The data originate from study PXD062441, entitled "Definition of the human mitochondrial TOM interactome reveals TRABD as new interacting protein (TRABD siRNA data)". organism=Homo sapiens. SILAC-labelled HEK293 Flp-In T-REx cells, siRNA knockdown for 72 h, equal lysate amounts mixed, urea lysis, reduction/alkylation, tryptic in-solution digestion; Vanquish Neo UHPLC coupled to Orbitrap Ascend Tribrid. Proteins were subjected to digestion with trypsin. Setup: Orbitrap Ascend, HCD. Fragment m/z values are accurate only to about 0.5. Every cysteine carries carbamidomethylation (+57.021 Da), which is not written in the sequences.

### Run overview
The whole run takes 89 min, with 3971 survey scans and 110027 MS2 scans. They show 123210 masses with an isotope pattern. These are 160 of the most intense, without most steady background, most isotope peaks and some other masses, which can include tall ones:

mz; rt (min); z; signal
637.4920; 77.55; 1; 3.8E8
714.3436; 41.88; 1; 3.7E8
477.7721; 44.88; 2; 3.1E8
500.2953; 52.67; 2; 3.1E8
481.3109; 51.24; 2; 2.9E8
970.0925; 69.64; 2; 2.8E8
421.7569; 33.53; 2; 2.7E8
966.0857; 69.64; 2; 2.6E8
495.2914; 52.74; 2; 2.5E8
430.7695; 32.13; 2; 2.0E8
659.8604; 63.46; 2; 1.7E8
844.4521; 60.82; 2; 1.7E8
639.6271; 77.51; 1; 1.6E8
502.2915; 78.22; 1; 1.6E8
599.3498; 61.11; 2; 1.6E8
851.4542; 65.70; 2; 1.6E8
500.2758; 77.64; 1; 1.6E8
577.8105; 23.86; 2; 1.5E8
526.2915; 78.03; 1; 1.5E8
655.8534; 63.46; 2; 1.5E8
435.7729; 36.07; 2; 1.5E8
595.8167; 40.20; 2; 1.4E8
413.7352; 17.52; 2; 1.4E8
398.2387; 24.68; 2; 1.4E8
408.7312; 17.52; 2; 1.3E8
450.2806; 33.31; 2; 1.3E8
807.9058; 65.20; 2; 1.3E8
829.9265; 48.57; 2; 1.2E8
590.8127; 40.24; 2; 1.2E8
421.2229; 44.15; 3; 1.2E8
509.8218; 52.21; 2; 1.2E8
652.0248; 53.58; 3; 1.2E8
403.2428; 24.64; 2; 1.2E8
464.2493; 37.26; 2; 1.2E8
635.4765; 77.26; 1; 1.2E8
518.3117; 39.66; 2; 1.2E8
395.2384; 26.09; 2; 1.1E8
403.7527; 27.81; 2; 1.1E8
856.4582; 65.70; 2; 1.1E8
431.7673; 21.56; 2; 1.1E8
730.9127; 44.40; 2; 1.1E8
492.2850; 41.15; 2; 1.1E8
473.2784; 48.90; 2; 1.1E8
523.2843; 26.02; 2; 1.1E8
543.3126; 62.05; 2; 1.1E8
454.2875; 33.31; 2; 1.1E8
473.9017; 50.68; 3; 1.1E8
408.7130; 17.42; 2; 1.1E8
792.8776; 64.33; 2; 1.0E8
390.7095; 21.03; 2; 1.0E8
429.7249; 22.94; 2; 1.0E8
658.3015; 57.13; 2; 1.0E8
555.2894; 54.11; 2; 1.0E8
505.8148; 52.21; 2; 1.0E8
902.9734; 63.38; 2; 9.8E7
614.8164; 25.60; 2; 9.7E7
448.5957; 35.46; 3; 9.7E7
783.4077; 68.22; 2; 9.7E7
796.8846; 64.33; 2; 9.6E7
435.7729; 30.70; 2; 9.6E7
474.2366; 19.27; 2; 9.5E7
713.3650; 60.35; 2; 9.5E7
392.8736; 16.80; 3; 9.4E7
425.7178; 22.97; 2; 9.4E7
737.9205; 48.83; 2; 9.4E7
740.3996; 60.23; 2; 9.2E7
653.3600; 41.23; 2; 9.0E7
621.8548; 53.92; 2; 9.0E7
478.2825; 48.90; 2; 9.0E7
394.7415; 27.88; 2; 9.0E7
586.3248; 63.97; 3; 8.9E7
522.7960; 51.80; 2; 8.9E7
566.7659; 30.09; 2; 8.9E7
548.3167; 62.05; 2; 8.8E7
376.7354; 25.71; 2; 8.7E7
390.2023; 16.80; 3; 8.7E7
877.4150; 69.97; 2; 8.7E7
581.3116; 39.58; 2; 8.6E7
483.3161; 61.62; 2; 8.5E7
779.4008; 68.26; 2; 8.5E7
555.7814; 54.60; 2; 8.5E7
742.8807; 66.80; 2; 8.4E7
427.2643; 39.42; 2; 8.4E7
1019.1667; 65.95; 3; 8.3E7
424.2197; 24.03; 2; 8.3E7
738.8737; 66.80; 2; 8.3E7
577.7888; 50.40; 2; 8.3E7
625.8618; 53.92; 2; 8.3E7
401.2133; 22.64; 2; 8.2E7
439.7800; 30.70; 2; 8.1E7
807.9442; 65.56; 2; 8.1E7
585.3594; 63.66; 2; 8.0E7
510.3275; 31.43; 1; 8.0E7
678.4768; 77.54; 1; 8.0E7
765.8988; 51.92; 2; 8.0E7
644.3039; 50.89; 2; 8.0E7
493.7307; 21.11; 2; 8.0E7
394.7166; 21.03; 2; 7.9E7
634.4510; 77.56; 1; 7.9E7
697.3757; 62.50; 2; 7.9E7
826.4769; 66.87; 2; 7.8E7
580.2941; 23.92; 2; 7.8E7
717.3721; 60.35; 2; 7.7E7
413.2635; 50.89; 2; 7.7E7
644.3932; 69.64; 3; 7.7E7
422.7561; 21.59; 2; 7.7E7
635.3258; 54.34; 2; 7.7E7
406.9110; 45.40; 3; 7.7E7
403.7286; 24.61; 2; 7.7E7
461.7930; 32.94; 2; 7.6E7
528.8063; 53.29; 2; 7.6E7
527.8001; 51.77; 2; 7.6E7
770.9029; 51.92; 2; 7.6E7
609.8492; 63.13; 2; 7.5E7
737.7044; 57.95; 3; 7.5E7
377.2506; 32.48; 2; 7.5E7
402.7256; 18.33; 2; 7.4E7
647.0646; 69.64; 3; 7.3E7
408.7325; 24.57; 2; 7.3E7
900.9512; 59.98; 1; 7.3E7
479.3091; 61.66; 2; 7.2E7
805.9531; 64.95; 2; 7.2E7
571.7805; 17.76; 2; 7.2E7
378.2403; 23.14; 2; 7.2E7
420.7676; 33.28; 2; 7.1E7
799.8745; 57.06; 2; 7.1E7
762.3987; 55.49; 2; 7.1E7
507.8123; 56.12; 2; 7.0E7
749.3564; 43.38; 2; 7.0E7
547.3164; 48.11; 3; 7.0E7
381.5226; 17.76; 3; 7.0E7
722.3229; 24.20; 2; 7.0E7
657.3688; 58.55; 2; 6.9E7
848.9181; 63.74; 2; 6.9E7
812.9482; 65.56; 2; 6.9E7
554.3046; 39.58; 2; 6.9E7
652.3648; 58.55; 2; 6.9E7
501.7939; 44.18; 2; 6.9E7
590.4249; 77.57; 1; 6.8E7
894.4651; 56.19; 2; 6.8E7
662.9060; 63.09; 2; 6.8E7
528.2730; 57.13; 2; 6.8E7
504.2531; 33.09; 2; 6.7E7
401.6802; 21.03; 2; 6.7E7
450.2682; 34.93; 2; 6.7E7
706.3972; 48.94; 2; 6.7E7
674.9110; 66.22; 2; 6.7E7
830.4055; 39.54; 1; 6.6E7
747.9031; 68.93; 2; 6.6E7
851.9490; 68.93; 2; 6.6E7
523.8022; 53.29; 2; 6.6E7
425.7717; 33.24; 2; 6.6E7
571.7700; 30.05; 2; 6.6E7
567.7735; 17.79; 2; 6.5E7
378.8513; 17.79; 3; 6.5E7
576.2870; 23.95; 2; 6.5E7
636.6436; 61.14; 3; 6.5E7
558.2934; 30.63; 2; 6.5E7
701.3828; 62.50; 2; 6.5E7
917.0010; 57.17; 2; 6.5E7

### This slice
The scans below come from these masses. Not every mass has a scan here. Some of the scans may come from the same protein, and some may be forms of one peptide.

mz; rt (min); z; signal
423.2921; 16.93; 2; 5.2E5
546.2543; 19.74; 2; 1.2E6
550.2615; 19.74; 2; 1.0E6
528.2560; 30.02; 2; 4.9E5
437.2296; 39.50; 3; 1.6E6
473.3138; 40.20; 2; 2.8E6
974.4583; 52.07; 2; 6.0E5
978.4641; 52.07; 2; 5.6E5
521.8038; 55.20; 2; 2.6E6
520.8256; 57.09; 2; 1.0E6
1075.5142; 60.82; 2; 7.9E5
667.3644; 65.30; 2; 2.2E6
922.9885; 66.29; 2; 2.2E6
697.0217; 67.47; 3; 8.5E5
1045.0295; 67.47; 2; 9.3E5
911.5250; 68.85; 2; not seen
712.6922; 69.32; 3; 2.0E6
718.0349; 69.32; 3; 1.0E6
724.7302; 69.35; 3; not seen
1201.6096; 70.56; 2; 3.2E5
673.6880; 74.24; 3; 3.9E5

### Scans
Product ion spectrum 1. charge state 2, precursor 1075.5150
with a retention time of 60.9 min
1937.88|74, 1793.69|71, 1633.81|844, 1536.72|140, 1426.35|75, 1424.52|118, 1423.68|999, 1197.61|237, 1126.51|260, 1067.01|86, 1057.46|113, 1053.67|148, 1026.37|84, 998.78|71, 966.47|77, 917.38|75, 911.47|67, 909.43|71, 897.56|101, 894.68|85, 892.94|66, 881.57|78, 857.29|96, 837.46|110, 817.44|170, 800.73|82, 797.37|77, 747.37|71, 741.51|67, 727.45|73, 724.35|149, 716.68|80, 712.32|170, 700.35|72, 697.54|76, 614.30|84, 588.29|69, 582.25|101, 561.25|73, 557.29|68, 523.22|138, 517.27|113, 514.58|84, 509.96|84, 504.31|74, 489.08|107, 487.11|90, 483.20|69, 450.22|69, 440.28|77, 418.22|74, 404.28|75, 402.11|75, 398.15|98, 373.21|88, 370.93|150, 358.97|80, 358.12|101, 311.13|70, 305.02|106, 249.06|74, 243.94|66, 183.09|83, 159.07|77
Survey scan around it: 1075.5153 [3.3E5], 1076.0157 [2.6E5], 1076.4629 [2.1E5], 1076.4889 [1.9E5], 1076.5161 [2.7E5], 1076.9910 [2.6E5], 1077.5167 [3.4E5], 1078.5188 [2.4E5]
Candidates:
  IVSGCPLPEACELYYVNR(+10), 0.99
From: RNA cytidine acetyltransferase (NAT10, Q9H0A0)
Peak annotations: 398.15 (y3), 517.27 (b5), 561.25 (y4), 614.30 (b6), 712.32 (y11++), 724.35 (y5), 727.45 (b7), 817.44 (y13++), 837.46 (y6), 897.56 (y14++), 966.47 (y7), 1126.51 (y8), 1197.61 (y9), 1423.68 (y11), 1424.52 (y11 M+1), 1536.72 (y12), 1633.81 (y13), 1793.69 (y14)

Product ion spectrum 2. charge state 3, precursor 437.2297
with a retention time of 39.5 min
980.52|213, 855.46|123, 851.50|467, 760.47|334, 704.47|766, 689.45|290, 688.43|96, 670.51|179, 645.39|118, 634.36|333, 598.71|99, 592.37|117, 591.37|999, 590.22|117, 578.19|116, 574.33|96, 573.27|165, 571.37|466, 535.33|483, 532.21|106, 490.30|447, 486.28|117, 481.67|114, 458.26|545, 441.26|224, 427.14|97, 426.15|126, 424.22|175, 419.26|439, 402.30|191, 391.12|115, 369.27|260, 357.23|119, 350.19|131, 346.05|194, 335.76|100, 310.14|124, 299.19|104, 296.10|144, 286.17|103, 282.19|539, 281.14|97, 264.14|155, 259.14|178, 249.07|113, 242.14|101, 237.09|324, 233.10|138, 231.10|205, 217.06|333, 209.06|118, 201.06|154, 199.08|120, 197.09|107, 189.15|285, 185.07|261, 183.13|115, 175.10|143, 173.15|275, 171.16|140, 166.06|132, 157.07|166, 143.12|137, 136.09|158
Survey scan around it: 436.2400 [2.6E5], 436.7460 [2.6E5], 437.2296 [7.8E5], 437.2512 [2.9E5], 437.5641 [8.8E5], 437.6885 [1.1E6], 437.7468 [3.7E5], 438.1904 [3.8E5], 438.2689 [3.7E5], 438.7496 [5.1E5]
Candidates:
  LSEEFLTAHPR(+10), 0.99
From: Tubulin-specific chaperone E (TBCE, Q15813)
Peak annotations: 173.15 (a2), 183.13 (b2-H2O), 185.07 (y1), 201.06 (b2), 282.19 (y2), 296.10 (y5++), 419.26 (y3), 441.26 (b4-H2O), 490.30 (y4), 591.37 (y5), 592.37 (y5 M+1), 704.47 (y6), 851.50 (y7), 980.52 (y8)

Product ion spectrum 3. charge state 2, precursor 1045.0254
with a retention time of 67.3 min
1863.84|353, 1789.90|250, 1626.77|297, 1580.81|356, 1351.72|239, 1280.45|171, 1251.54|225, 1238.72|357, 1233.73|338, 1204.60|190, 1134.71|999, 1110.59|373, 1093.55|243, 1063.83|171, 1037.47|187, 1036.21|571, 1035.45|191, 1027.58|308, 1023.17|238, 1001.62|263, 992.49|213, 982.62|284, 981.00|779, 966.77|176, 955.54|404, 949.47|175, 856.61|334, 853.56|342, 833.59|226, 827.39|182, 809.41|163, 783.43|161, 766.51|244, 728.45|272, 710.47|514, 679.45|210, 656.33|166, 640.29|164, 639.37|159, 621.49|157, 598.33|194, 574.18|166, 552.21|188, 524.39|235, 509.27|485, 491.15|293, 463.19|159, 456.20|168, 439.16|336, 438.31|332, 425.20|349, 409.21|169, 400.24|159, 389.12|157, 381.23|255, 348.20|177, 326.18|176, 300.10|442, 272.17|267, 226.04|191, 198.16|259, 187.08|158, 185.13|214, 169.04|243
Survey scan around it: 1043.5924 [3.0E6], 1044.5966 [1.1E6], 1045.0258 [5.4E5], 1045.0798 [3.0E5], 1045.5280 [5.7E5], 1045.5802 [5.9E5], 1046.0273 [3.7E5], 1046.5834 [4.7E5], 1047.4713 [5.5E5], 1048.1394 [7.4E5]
Candidates:
  LWYCDLQQESSGIAGILK(+8), 0.99
From: Prolyl endopeptidase (PREP, P48147)
Peak annotations: 272.17 (a2), 300.10 (b2), 381.23 (y3), 438.31 (y4), 463.19 (b3), 509.27 (y5), 679.45 (y7), 766.51 (y8), 853.56 (y9), 982.62 (y10), 1036.21 (parent-H2O++), 1093.55 (y11-NH3), 1110.59 (y11), 1238.72 (y12), 1351.72 (y13), 1580.81 (b13), 1626.77 (y15), 1789.90 (y16)

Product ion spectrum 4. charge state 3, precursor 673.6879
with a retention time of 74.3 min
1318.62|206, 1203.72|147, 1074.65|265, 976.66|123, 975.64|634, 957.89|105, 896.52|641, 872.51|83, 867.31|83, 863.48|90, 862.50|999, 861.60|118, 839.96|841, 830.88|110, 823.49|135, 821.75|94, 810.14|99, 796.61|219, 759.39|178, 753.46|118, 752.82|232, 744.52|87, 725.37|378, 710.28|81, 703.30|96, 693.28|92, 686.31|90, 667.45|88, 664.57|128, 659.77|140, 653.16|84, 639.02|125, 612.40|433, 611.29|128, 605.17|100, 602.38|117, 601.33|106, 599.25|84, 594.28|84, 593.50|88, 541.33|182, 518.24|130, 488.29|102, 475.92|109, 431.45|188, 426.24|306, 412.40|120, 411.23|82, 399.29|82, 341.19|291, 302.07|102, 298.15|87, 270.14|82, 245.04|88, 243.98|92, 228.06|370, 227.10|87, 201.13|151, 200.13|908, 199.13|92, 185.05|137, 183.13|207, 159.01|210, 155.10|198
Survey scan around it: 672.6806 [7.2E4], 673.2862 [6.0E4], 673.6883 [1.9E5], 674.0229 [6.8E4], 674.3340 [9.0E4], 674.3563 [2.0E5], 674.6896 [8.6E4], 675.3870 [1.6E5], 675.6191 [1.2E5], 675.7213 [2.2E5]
Candidates:
  NLLSSWDEVIHIADQLR(+10), 0.99
From: Tubulin-specific chaperone E (TBCE, Q15813)
Peak annotations: 159.01 (Imm-W), 185.05 (y1), 200.13 (a2), 228.06 (b2), 298.15 (y2), 341.19 (b3), 411.23 (b4-NH3), 426.24 (y3), 488.29 (y8++), 541.33 (y4), 593.50 (y10-H2O++), 602.38 (y10++), 612.40 (y5), 639.02 (b11-H2O++), 659.77 (y11++), 725.37 (y6), 752.82 (y12++), 796.61 (y13++), 839.96 (y14++), 861.60 (b15++), 862.50 (y7), 863.48 (y7 M+1), 896.52 (y15++), 975.64 (y8), 976.66 (y8 M+1), 1074.65 (y9), 1203.72 (y10), 1318.62 (y11)

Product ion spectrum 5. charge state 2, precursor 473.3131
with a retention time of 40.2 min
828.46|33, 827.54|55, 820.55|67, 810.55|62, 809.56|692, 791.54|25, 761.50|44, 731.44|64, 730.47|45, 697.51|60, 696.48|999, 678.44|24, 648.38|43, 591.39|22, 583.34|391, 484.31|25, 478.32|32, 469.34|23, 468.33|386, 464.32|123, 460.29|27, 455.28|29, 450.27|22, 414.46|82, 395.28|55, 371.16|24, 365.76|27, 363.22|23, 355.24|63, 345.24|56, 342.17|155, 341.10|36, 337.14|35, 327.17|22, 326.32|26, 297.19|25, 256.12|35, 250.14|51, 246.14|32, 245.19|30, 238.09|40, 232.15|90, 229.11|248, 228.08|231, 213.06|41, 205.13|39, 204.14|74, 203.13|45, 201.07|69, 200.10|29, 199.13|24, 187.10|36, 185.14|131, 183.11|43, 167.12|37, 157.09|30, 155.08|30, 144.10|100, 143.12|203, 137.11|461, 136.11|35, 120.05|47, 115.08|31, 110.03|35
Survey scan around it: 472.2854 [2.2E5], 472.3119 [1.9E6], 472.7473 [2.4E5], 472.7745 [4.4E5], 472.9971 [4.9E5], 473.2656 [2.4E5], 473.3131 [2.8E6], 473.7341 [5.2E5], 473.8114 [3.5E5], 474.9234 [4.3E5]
Candidates:
  K(+8)LLDIVAR(+10), 0.99
From: Heat shock protein 75 kDa, mitochondrial (TRAP1, Q12931)
Peak annotations: 167.12 (y1-H2O), 185.14 (y1), 232.15 (b2-H2O), 250.14 (b2), 256.12 (y2), 345.24 (b3-H2O), 355.24 (y3), 363.22 (b3), 460.29 (b4-H2O), 464.32 (parent-H2O++), 468.33 (y4), 469.34 (y4 M+1), 478.32 (b4), 583.34 (y5), 591.39 (b5), 678.44 (y6-H2O), 696.48 (y6), 697.51 (y6 M+1), 761.50 (b7), 791.54 (y7-H2O), 809.56 (y7), 810.55 (y7 M+1)

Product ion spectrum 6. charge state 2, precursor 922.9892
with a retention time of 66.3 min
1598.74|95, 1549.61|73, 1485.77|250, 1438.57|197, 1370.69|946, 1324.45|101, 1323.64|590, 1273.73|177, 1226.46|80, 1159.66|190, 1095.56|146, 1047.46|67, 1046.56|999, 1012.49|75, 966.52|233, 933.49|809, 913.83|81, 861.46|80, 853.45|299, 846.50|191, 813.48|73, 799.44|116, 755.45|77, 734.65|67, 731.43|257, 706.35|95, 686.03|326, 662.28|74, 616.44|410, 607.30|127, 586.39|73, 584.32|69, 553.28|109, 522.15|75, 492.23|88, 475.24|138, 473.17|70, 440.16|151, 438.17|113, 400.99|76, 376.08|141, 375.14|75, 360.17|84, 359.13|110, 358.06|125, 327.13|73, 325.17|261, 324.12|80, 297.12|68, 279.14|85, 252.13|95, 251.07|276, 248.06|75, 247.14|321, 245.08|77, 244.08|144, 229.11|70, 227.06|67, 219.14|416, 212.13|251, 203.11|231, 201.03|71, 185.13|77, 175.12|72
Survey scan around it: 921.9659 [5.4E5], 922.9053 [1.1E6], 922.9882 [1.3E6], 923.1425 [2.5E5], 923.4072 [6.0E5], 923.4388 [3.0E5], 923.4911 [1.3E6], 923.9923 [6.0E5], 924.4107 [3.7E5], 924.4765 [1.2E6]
Candidates:
  VFLDPNILSDDGTVALR, 0.99
From: Prolyl endopeptidase (PREP, P48147)
Peak annotations: 175.12 (y1), 219.14 (a2), 229.11 (b2-H2O), 247.14 (b2), 475.24 (b4), 616.44 (y6), 686.03 (y13++), 731.43 (y7), 799.44 (b7), 846.50 (y8), 913.83 (parent-H2O++), 933.49 (y9), 1046.56 (y10), 1047.46 (y10 M+1), 1159.66 (y11), 1273.73 (y12), 1370.69 (y13), 1485.77 (y14), 1598.74 (y15)

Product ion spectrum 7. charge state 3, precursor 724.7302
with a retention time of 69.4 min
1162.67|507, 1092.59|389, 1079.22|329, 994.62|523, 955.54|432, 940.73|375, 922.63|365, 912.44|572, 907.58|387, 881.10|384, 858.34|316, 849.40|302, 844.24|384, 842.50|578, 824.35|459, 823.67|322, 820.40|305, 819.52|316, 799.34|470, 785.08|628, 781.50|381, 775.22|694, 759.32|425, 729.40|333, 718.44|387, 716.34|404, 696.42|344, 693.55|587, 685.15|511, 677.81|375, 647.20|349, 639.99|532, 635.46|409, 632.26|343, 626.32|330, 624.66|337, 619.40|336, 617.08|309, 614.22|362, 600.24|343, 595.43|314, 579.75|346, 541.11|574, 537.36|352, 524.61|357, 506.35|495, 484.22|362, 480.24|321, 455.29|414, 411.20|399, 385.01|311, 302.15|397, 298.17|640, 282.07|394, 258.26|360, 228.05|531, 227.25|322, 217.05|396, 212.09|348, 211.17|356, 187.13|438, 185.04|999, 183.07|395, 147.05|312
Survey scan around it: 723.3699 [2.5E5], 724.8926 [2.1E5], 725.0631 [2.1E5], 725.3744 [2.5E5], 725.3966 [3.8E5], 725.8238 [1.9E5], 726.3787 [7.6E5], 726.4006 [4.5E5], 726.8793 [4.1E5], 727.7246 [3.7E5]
Candidates:
  LALLNVATQGVHLWDLQDR(+10), 0.99
From: WD repeat-containing protein 26 (WDR26, Q9H7D7)
Peak annotations: 185.04 (y1 or b2), 298.17 (b3), 411.20 (b4), 541.11 (y4 or b11++), 624.66 (y10++), 759.32 (b14++), 824.35 (y14++), 955.54 (y7), 994.62 (y17++ or b18++), 1092.59 (y8)

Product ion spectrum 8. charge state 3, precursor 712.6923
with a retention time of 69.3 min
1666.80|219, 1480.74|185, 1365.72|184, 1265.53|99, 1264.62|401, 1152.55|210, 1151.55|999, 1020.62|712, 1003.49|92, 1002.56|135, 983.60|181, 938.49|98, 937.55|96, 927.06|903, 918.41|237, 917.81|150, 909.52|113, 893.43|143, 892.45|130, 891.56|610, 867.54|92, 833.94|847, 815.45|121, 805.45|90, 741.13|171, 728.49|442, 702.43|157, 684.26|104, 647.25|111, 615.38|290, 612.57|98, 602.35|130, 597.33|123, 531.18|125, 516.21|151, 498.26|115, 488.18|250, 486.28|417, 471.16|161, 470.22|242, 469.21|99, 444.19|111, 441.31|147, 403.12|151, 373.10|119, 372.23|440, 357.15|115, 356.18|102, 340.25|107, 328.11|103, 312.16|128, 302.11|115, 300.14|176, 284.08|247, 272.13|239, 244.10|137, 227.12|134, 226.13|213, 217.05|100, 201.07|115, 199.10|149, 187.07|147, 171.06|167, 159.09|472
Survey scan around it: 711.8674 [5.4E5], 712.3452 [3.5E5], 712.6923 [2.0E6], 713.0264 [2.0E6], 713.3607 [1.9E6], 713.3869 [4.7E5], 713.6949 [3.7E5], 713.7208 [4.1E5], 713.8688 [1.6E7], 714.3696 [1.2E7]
Candidates:
  GIIWGEDTLMEYLENPKK, 0.98
From: Cytochrome c (CYCS, P99999)
Peak annotations: 159.09 (Imm-W), 171.06 (b2), 284.08 (b3), 372.23 (y3), 373.10 (y3 M+1), 469.21 (y4-NH3), 470.22 (b4), 486.28 (y4), 597.33 (y5-H2O), 615.38 (y5), 728.49 (y6), 741.13 (y12++), 805.45 (y13++), 833.94 (y14++), 891.56 (y7), 892.45 (y7 M+1), 927.06 (y15++), 983.60 (y16++), 1002.56 (y8-H2O), 1020.62 (y8), 1151.55 (y9), 1152.55 (y9 M+1), 1264.62 (y10), 1265.53 (y10 M+1), 1365.72 (y11), 1480.74 (y12), 1666.80 (y14)

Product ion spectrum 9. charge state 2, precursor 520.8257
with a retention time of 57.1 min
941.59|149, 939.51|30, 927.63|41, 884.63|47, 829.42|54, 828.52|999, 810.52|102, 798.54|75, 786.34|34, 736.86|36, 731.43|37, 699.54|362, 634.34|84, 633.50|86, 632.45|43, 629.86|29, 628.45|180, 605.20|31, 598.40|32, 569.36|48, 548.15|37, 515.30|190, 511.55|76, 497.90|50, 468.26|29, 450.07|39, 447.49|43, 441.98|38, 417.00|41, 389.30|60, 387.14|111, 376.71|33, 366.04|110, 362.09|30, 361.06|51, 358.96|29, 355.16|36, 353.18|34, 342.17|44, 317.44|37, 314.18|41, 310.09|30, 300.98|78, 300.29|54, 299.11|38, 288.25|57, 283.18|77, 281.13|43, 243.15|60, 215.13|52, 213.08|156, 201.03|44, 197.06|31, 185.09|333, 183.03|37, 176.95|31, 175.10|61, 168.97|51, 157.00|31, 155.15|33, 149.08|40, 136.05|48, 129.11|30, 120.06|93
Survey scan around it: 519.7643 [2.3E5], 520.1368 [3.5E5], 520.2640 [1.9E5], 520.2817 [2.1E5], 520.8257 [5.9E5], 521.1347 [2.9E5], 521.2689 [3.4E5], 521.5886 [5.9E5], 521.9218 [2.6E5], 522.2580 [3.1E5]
Candidates:
  VLEALQVLR, 0.99
From: WD repeat-containing protein 26 (WDR26, Q9H7D7)
Peak annotations: 175.10 (y1), 185.09 (a2), 213.08 (b2), 288.25 (y2), 314.18 (a3), 342.17 (b3), 387.14 (y3), 515.30 (y4), 628.45 (y5), 699.54 (y6), 810.52 (y7-H2O), 828.52 (y7), 829.42 (y7 M+1), 941.59 (y8)

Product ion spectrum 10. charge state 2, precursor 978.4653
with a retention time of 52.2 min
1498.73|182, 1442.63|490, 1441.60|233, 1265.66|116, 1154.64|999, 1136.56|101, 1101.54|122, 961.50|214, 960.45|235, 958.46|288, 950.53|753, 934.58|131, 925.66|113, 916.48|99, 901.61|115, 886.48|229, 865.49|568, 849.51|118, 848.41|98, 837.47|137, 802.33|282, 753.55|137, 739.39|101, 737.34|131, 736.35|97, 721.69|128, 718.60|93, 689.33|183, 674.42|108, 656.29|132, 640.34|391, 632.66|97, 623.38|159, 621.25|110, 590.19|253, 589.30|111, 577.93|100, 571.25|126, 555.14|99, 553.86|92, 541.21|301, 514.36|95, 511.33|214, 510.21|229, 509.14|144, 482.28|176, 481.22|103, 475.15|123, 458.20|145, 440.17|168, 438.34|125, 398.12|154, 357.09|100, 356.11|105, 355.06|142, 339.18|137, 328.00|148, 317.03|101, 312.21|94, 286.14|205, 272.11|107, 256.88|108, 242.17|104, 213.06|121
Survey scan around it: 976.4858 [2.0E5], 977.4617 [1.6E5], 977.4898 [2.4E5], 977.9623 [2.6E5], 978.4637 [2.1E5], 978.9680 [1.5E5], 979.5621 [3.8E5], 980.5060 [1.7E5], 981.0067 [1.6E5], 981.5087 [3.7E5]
Candidates:
  ESLQDTQPVGVLVDCCK(+8), 0.99
From: RNA cytidine acetyltransferase (NAT10, Q9H0A0)
Peak annotations: 312.21 (b3-H2O), 440.17 (b4-H2O), 458.20 (b4), 475.15 (y3), 577.93 (y10++), 590.19 (y4), 656.29 (b6-H2O), 674.42 (b6), 689.33 (y5), 802.33 (y6 or b7), 958.46 (y8), 1136.56 (b11-H2O or y10-H2O), 1154.64 (y10), 1265.66 (y11-NH3), 1498.73 (y13)

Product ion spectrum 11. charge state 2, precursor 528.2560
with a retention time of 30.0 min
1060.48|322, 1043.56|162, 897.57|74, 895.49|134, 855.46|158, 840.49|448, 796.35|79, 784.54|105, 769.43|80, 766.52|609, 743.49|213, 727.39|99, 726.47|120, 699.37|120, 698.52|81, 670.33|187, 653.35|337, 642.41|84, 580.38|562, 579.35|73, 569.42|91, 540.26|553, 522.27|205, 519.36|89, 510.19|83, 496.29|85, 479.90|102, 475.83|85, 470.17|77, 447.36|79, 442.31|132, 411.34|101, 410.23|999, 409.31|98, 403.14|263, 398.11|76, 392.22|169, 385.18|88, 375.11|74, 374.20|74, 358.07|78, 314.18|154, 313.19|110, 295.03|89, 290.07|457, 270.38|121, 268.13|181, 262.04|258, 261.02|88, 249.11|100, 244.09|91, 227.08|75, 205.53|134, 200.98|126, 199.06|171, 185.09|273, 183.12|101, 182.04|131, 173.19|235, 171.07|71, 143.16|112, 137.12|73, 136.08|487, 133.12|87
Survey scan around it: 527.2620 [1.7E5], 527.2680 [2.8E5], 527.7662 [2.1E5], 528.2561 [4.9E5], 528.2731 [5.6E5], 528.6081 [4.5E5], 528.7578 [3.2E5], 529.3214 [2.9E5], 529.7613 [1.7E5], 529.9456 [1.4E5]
Candidates:
  CEILPEER(+10), 0.99
From: Tubulin-specific chaperone E (TBCE, Q15813)
Peak annotations: 133.12 (a1), 185.09 (y1), 262.04 (a2), 290.07 (b2), 314.18 (y2), 375.11 (a3), 385.18 (b3-H2O), 403.14 (b3), 519.36 (parent-H2O++), 522.27 (y4-H2O), 540.26 (y4), 653.35 (y5), 766.52 (y6), 895.49 (y7)

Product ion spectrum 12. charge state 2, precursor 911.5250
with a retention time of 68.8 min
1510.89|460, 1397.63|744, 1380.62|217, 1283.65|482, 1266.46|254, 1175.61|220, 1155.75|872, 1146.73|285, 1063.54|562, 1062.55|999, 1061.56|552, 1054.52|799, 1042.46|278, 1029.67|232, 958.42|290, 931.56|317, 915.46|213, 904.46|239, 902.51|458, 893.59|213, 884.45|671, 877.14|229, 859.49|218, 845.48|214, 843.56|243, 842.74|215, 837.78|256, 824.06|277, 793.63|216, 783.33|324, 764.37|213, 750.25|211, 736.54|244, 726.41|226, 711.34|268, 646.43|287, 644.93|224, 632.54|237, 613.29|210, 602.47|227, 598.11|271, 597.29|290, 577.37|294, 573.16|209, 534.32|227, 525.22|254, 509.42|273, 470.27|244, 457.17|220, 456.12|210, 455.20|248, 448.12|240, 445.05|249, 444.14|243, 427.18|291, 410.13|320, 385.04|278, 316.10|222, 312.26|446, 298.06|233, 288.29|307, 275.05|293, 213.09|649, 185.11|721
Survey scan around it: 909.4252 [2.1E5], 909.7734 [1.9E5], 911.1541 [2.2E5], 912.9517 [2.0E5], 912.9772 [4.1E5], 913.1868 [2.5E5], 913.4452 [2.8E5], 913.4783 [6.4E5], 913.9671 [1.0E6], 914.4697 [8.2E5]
Candidates:
  VLVLNQTGITWAEVLR(+10), 0.99
From: Tubulin-specific chaperone E (TBCE, Q15813)
Peak annotations: 185.11 (y1 or a2), 213.09 (b2), 298.06 (y2), 312.26 (b3), 597.29 (y5), 783.33 (y6), 884.45 (y7), 902.51 (parent-H2O++), 1054.52 (y9), 1155.75 (y10), 1283.65 (y11), 1380.62 (y12-NH3), 1397.63 (y12), 1510.89 (y13)

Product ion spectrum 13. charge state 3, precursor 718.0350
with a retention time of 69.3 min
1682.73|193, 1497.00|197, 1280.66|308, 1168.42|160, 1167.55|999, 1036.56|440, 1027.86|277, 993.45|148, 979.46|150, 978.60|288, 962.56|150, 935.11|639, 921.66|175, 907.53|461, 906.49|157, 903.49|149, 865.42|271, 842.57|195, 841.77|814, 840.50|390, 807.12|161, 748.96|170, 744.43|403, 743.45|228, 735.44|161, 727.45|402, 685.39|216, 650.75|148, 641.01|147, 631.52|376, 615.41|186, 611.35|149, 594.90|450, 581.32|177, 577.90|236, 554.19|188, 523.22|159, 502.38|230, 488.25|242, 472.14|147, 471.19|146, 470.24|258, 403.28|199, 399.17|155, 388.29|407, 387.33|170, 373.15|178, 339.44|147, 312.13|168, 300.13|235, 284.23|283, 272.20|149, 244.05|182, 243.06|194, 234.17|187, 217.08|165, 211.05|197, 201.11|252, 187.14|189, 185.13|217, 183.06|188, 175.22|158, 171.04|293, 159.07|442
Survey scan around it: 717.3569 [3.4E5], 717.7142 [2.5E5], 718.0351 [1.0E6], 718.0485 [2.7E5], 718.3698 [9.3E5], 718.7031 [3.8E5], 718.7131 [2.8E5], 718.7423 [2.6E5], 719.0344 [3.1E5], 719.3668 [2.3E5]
Compared with scan 8, this peptide measures about 16.03 Da heavier. Recurring here: scan 8's b2, b3 and b4. Shifted by that mass: that scan's y3 to 388.29, y4 to 502.38, y5 to 631.52, y6 to 744.43, y7 to 907.53.
Candidates:
  GIIWGEDTLMEYLENPK(+8)K(+8), 0.99
From: Cytochrome c (CYCS, P99999)
Peak annotations: 159.07 (Imm-W), 171.04 (b2), 284.23 (b3), 388.29 (y3), 470.24 (b4), 502.38 (y4), 631.52 (y5), 641.01 (y10++), 727.45 (y6-NH3), 744.43 (y6), 748.96 (y12++), 841.77 (y14++), 907.53 (y7), 935.11 (y15++), 1036.56 (y8), 1167.55 (y9), 1168.42 (y9 M+1), 1280.66 (y10), 1682.73 (y14)

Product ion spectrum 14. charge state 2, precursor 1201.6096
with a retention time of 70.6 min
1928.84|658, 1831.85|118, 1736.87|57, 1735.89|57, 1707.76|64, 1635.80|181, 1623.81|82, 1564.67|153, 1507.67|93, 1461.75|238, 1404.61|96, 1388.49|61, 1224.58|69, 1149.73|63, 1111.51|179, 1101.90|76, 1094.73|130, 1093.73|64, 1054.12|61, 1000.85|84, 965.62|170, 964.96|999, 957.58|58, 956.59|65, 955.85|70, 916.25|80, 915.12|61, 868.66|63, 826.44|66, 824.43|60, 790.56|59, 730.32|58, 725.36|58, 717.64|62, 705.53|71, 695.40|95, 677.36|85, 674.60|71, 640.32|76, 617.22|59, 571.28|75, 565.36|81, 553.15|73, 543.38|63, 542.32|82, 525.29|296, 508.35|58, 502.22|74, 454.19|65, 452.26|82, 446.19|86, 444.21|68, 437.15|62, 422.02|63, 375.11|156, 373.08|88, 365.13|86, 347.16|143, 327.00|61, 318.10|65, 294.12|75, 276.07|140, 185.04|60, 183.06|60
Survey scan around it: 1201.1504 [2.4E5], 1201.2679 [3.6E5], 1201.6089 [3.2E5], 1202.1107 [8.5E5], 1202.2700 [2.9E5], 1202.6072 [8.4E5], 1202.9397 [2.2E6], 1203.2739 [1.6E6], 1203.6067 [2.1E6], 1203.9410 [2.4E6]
Candidates:
  FAGVVPPVAGPWLGVEWDNPER(+10), 0.99
From: Tubulin-specific chaperone E (TBCE, Q15813)
Peak annotations: 185.04 (y1), 276.07 (b3), 347.16 (a4), 375.11 (b4), 446.19 (a5), 525.29 (y4), 553.15 (b6-H2O), 571.28 (b6), 826.44 (y6), 964.96 (y17++), 1111.51 (y9), 1224.58 (y10), 1507.67 (y12), 1564.67 (y13), 1635.80 (y14), 1831.85 (y16), 1928.84 (y17)

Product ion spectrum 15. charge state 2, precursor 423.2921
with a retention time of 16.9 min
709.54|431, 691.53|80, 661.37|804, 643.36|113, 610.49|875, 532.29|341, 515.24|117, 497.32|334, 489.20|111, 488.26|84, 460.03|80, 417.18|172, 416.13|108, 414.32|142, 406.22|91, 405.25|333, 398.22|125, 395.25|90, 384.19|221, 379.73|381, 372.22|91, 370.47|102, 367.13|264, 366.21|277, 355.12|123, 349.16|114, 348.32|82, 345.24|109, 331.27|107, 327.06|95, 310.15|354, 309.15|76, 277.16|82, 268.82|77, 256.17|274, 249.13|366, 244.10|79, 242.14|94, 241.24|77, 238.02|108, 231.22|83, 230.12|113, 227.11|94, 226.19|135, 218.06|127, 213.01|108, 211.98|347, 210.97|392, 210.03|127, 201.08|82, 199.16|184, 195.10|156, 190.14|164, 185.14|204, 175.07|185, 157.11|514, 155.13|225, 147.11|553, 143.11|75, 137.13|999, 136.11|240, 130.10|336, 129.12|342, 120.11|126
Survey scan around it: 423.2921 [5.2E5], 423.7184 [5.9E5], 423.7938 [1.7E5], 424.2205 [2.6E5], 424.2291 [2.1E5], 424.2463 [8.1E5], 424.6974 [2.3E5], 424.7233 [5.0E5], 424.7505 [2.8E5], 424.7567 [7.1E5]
Candidates:
  K(+8)VLIQTK(+8), 0.99
From: Heat shock protein 75 kDa, mitochondrial (TRAP1, Q12931)
Peak annotations: 137.13 (y1-H2O), 155.13 (y1), 249.13 (y4++), 256.17 (y2), 331.27 (b3-H2O), 349.16 (b3), 366.21 (y3-H2O), 384.19 (y3), 414.32 (parent-H2O++), 497.32 (y4), 610.49 (y5), 691.53 (b6), 709.54 (y6)

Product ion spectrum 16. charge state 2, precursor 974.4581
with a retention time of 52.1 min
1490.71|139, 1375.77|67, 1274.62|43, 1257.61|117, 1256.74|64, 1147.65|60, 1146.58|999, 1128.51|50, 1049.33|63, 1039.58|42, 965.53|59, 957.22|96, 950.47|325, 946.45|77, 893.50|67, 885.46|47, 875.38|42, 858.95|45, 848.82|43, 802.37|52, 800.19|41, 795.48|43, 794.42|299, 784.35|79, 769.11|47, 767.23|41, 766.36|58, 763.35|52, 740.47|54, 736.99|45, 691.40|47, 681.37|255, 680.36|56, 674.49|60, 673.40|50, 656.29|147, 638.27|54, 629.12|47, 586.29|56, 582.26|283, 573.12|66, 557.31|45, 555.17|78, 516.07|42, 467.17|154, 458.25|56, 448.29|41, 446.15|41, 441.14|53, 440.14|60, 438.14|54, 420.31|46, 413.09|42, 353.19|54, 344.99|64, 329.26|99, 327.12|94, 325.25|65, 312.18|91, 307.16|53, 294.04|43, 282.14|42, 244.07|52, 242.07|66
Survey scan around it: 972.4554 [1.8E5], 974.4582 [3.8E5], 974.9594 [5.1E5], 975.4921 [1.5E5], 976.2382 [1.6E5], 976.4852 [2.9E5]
Against scan 10, the neutral mass is about 8.01 Da lighter. The peaks in common include that scan's b4. Shifted by that mass: scan 10's y3 to 467.17, y4 to 582.26, y5 to 681.37, y8 to 950.47, y10 to 1146.58.
Candidates:
  ESLQDTQPVGVLVDCCK, 0.99
From: RNA cytidine acetyltransferase (NAT10, Q9H0A0)
Peak annotations: 307.16 (y2), 312.18 (b3-H2O), 440.14 (b4-H2O), 458.25 (b4), 467.17 (y3), 582.26 (y4), 656.29 (b6-H2O), 681.37 (y5), 784.35 (b7-H2O), 794.42 (y6), 795.48 (y6 M+1), 802.37 (b7), 875.38 (y7-H2O), 893.50 (y7), 950.47 (y8), 965.53 (parent-H2O++), 1128.51 (y10-H2O), 1146.58 (y10), 1147.65 (y10 M+1), 1257.61 (y11-NH3), 1274.62 (y11), 1375.77 (y12), 1490.71 (y13)

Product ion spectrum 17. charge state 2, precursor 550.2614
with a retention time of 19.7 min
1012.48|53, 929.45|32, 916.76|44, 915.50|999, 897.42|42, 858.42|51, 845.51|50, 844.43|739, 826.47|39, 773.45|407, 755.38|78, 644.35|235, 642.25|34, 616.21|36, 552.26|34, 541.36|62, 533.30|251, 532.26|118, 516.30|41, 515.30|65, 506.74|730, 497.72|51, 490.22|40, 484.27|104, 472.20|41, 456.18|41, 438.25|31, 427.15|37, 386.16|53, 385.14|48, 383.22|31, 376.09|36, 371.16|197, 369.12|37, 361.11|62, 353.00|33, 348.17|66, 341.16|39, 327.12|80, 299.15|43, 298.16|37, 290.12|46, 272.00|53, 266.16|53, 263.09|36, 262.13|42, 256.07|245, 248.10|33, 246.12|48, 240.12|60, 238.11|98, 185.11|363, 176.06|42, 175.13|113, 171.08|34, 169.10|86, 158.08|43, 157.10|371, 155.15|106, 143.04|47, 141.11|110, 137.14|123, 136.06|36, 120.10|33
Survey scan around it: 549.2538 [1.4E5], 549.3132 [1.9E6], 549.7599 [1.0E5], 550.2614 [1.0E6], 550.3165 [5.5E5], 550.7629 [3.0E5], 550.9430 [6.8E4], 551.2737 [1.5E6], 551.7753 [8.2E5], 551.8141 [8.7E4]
Candidates:
  SPAAECLSEK(+8), 0.99
From: Heat shock protein 75 kDa, mitochondrial (TRAP1, Q12931)
Peak annotations: 137.14 (y1-H2O), 155.15 (y1), 157.10 (a2), 185.11 (b2), 238.11 (b3-H2O), 256.07 (b3), 266.16 (y2-H2O), 299.15 (a4), 327.12 (b4), 371.16 (y3), 438.25 (b5-H2O), 456.18 (b5), 484.27 (y4), 506.74 (y9++), 541.36 (parent-H2O++), 616.21 (b6), 644.35 (y5), 755.38 (y6-H2O), 773.45 (y6), 826.47 (y7-H2O), 844.43 (y7), 845.51 (y7 M+1), 897.42 (y8-H2O), 915.50 (y8), 1012.48 (y9)

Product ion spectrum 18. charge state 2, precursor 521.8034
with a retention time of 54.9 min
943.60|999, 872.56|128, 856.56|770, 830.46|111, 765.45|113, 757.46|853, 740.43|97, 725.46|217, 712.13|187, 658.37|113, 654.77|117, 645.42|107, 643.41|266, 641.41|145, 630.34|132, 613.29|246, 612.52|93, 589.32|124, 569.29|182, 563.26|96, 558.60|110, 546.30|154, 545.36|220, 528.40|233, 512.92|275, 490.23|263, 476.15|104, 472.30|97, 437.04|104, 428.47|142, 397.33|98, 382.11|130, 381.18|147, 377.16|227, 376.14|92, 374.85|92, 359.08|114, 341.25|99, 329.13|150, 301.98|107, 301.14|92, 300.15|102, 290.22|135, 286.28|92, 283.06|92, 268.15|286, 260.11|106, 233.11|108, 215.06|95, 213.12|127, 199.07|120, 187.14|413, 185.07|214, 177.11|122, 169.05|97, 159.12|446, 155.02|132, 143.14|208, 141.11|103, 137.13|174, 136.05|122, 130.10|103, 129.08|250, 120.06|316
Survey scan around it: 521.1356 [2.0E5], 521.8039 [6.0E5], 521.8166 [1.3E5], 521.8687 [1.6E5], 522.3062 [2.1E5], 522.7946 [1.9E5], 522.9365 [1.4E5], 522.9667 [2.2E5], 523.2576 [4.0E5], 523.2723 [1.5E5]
Candidates:
  VSVNDFIIK(+8), 0.99
From: Pyruvate dehydrogenase protein X component, mitochondrial (PDHX, O00330)
Peak annotations: 120.06 (Imm-F), 137.13 (y1-H2O), 155.02 (y1), 159.12 (a2), 169.05 (b2-H2O), 187.14 (b2), 268.15 (b3-H2O or y2), 286.28 (b3), 381.18 (y3), 472.30 (y8++), 512.92 (parent-H2O++), 528.40 (y4), 643.41 (y5), 740.43 (y6-NH3), 757.46 (y6), 856.56 (y7), 943.60 (y8)

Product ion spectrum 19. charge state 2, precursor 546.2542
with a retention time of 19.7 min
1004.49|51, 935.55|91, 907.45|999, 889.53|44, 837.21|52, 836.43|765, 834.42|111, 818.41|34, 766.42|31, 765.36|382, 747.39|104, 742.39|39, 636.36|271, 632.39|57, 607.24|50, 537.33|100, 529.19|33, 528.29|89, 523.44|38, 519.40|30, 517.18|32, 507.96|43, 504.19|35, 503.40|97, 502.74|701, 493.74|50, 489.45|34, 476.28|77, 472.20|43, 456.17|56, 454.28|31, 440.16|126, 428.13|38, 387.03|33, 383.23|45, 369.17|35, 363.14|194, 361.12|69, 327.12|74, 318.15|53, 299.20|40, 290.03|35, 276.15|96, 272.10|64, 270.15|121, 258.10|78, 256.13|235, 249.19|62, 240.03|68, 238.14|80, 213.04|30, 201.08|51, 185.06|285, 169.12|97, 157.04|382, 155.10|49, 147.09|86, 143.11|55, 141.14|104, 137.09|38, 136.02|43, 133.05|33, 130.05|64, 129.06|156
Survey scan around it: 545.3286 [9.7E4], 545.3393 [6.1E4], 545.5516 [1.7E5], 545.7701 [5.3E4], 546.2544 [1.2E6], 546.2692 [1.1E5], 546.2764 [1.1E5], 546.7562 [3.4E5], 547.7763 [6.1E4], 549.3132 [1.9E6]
Against scan 17, the neutral mass is about 8.01 Da lighter. Recurring here: that scan's b2, b3, b4 and b5. Moved by the same mass: scan 17's y1 to 147.09, y3 to 363.14, y4 to 476.28, y5 to 636.36, y6 to 765.36.
Candidates:
  SPAAECLSEK, 0.99
From: Heat shock protein 75 kDa, mitochondrial (TRAP1, Q12931)
Peak annotations: 129.06 (y1-H2O), 147.09 (y1), 157.04 (a2), 185.06 (b2), 238.14 (b3-H2O), 256.13 (b3), 258.10 (y2-H2O), 276.15 (y2), 299.20 (a4), 327.12 (b4), 363.14 (y3), 383.23 (y6++), 454.28 (y8++), 456.17 (b5), 476.28 (y4), 502.74 (y9++), 537.33 (parent-H2O++), 636.36 (y5), 747.39 (y6-H2O), 765.36 (y6), 766.42 (y6 M+1), 818.41 (y7-H2O), 836.43 (y7), 907.45 (y8), 1004.49 (y9)

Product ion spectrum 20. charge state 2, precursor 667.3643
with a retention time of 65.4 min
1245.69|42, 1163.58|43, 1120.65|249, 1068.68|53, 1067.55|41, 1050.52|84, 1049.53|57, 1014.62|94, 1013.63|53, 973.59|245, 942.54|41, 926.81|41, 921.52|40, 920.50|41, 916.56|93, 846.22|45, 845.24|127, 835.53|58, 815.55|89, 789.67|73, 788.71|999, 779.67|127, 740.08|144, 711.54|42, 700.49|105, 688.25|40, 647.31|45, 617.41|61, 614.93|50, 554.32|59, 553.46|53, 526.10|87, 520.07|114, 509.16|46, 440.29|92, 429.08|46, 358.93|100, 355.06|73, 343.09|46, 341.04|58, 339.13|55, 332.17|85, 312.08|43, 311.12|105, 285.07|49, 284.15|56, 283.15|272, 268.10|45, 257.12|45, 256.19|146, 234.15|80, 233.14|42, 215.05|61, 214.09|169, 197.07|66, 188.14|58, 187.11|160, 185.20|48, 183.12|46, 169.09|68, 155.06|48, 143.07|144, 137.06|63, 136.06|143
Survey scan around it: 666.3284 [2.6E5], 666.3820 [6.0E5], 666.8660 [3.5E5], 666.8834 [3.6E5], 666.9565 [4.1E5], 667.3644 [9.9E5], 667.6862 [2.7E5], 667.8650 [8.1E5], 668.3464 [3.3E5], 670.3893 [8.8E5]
Candidates:
  VNFGTDFLTAIK(+8), 0.99
From: Tubulin-specific chaperone E (TBCE, Q15813)
Peak annotations: 155.06 (y1), 197.07 (b2-NH3), 214.09 (b2), 268.10 (y2), 339.13 (y3), 440.29 (y4), 553.46 (y5), 700.49 (y6), 815.55 (y7), 916.56 (y8), 973.59 (y9), 1049.53 (b10-NH3), 1120.65 (y10)

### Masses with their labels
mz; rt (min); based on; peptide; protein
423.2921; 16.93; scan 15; K(+8)VLIQTK(+8); TRAP1
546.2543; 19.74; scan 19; SPAAECLSEK; TRAP1
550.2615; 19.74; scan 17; SPAAECLSEK(+8); TRAP1
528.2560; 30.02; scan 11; CEILPEER(+10); TBCE
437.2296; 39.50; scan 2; LSEEFLTAHPR(+10); TBCE
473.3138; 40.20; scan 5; K(+8)LLDIVAR(+10); TRAP1
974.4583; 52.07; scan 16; ESLQDTQPVGVLVDCCK; NAT10
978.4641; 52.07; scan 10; ESLQDTQPVGVLVDCCK(+8); NAT10
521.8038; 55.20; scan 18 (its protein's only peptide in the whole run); VSVNDFIIK(+8); PDHX (rests on one peptide)
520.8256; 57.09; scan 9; VLEALQVLR; WDR26
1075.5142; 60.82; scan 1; IVSGCPLPEACELYYVNR(+10); NAT10
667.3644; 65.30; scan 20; VNFGTDFLTAIK(+8); TBCE
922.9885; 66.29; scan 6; VFLDPNILSDDGTVALR; PREP
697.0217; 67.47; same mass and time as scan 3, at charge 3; LWYCDLQQESSGIAGILK(+8); PREP
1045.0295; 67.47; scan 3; LWYCDLQQESSGIAGILK(+8); PREP
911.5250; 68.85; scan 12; VLVLNQTGITWAEVLR(+10); TBCE
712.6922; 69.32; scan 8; GIIWGEDTLMEYLENPKK; CYCS
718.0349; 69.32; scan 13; GIIWGEDTLMEYLENPK(+8)K(+8); CYCS
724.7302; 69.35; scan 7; LALLNVATQGVHLWDLQDR(+10); WDR26
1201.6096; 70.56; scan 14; FAGVVPPVAGPWLGVEWDNPER(+10); TBCE
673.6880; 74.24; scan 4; NLLSSWDEVIHIADQLR(+10); TBCE

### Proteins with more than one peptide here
- Scans 1, 10 and 16: 2 peptides of RNA cytidine acetyltransferase (NAT10, Q9H0A0). These scans cover residues 240-256 and 495-512 of its 1025 residues.
- Scans 2, 4, 11, 12, 14 and 20: 6 peptides of Tubulin-specific chaperone E (TBCE, Q15813). These scans cover residues 25-46, 75-86, 163-179, 208-223, 371-378 and 407-417 of its 527 residues.
- Scans 3 and 6: 2 peptides of Prolyl endopeptidase (PREP, P48147). These scans cover residues 112-128 and 261-278 of its 710 residues.
- Scans 5, 15, 17 and 19: 3 peptides of Heat shock protein 75 kDa, mitochondrial (TRAP1, Q12931). These scans cover residues 96-103, 369-375 and 568-577 of its 704 residues.
- Scans 7 and 9: 2 peptides of WD repeat-containing protein 26 (WDR26, Q9H7D7). These scans cover residues 229-237 and 540-558 of its 661 residues.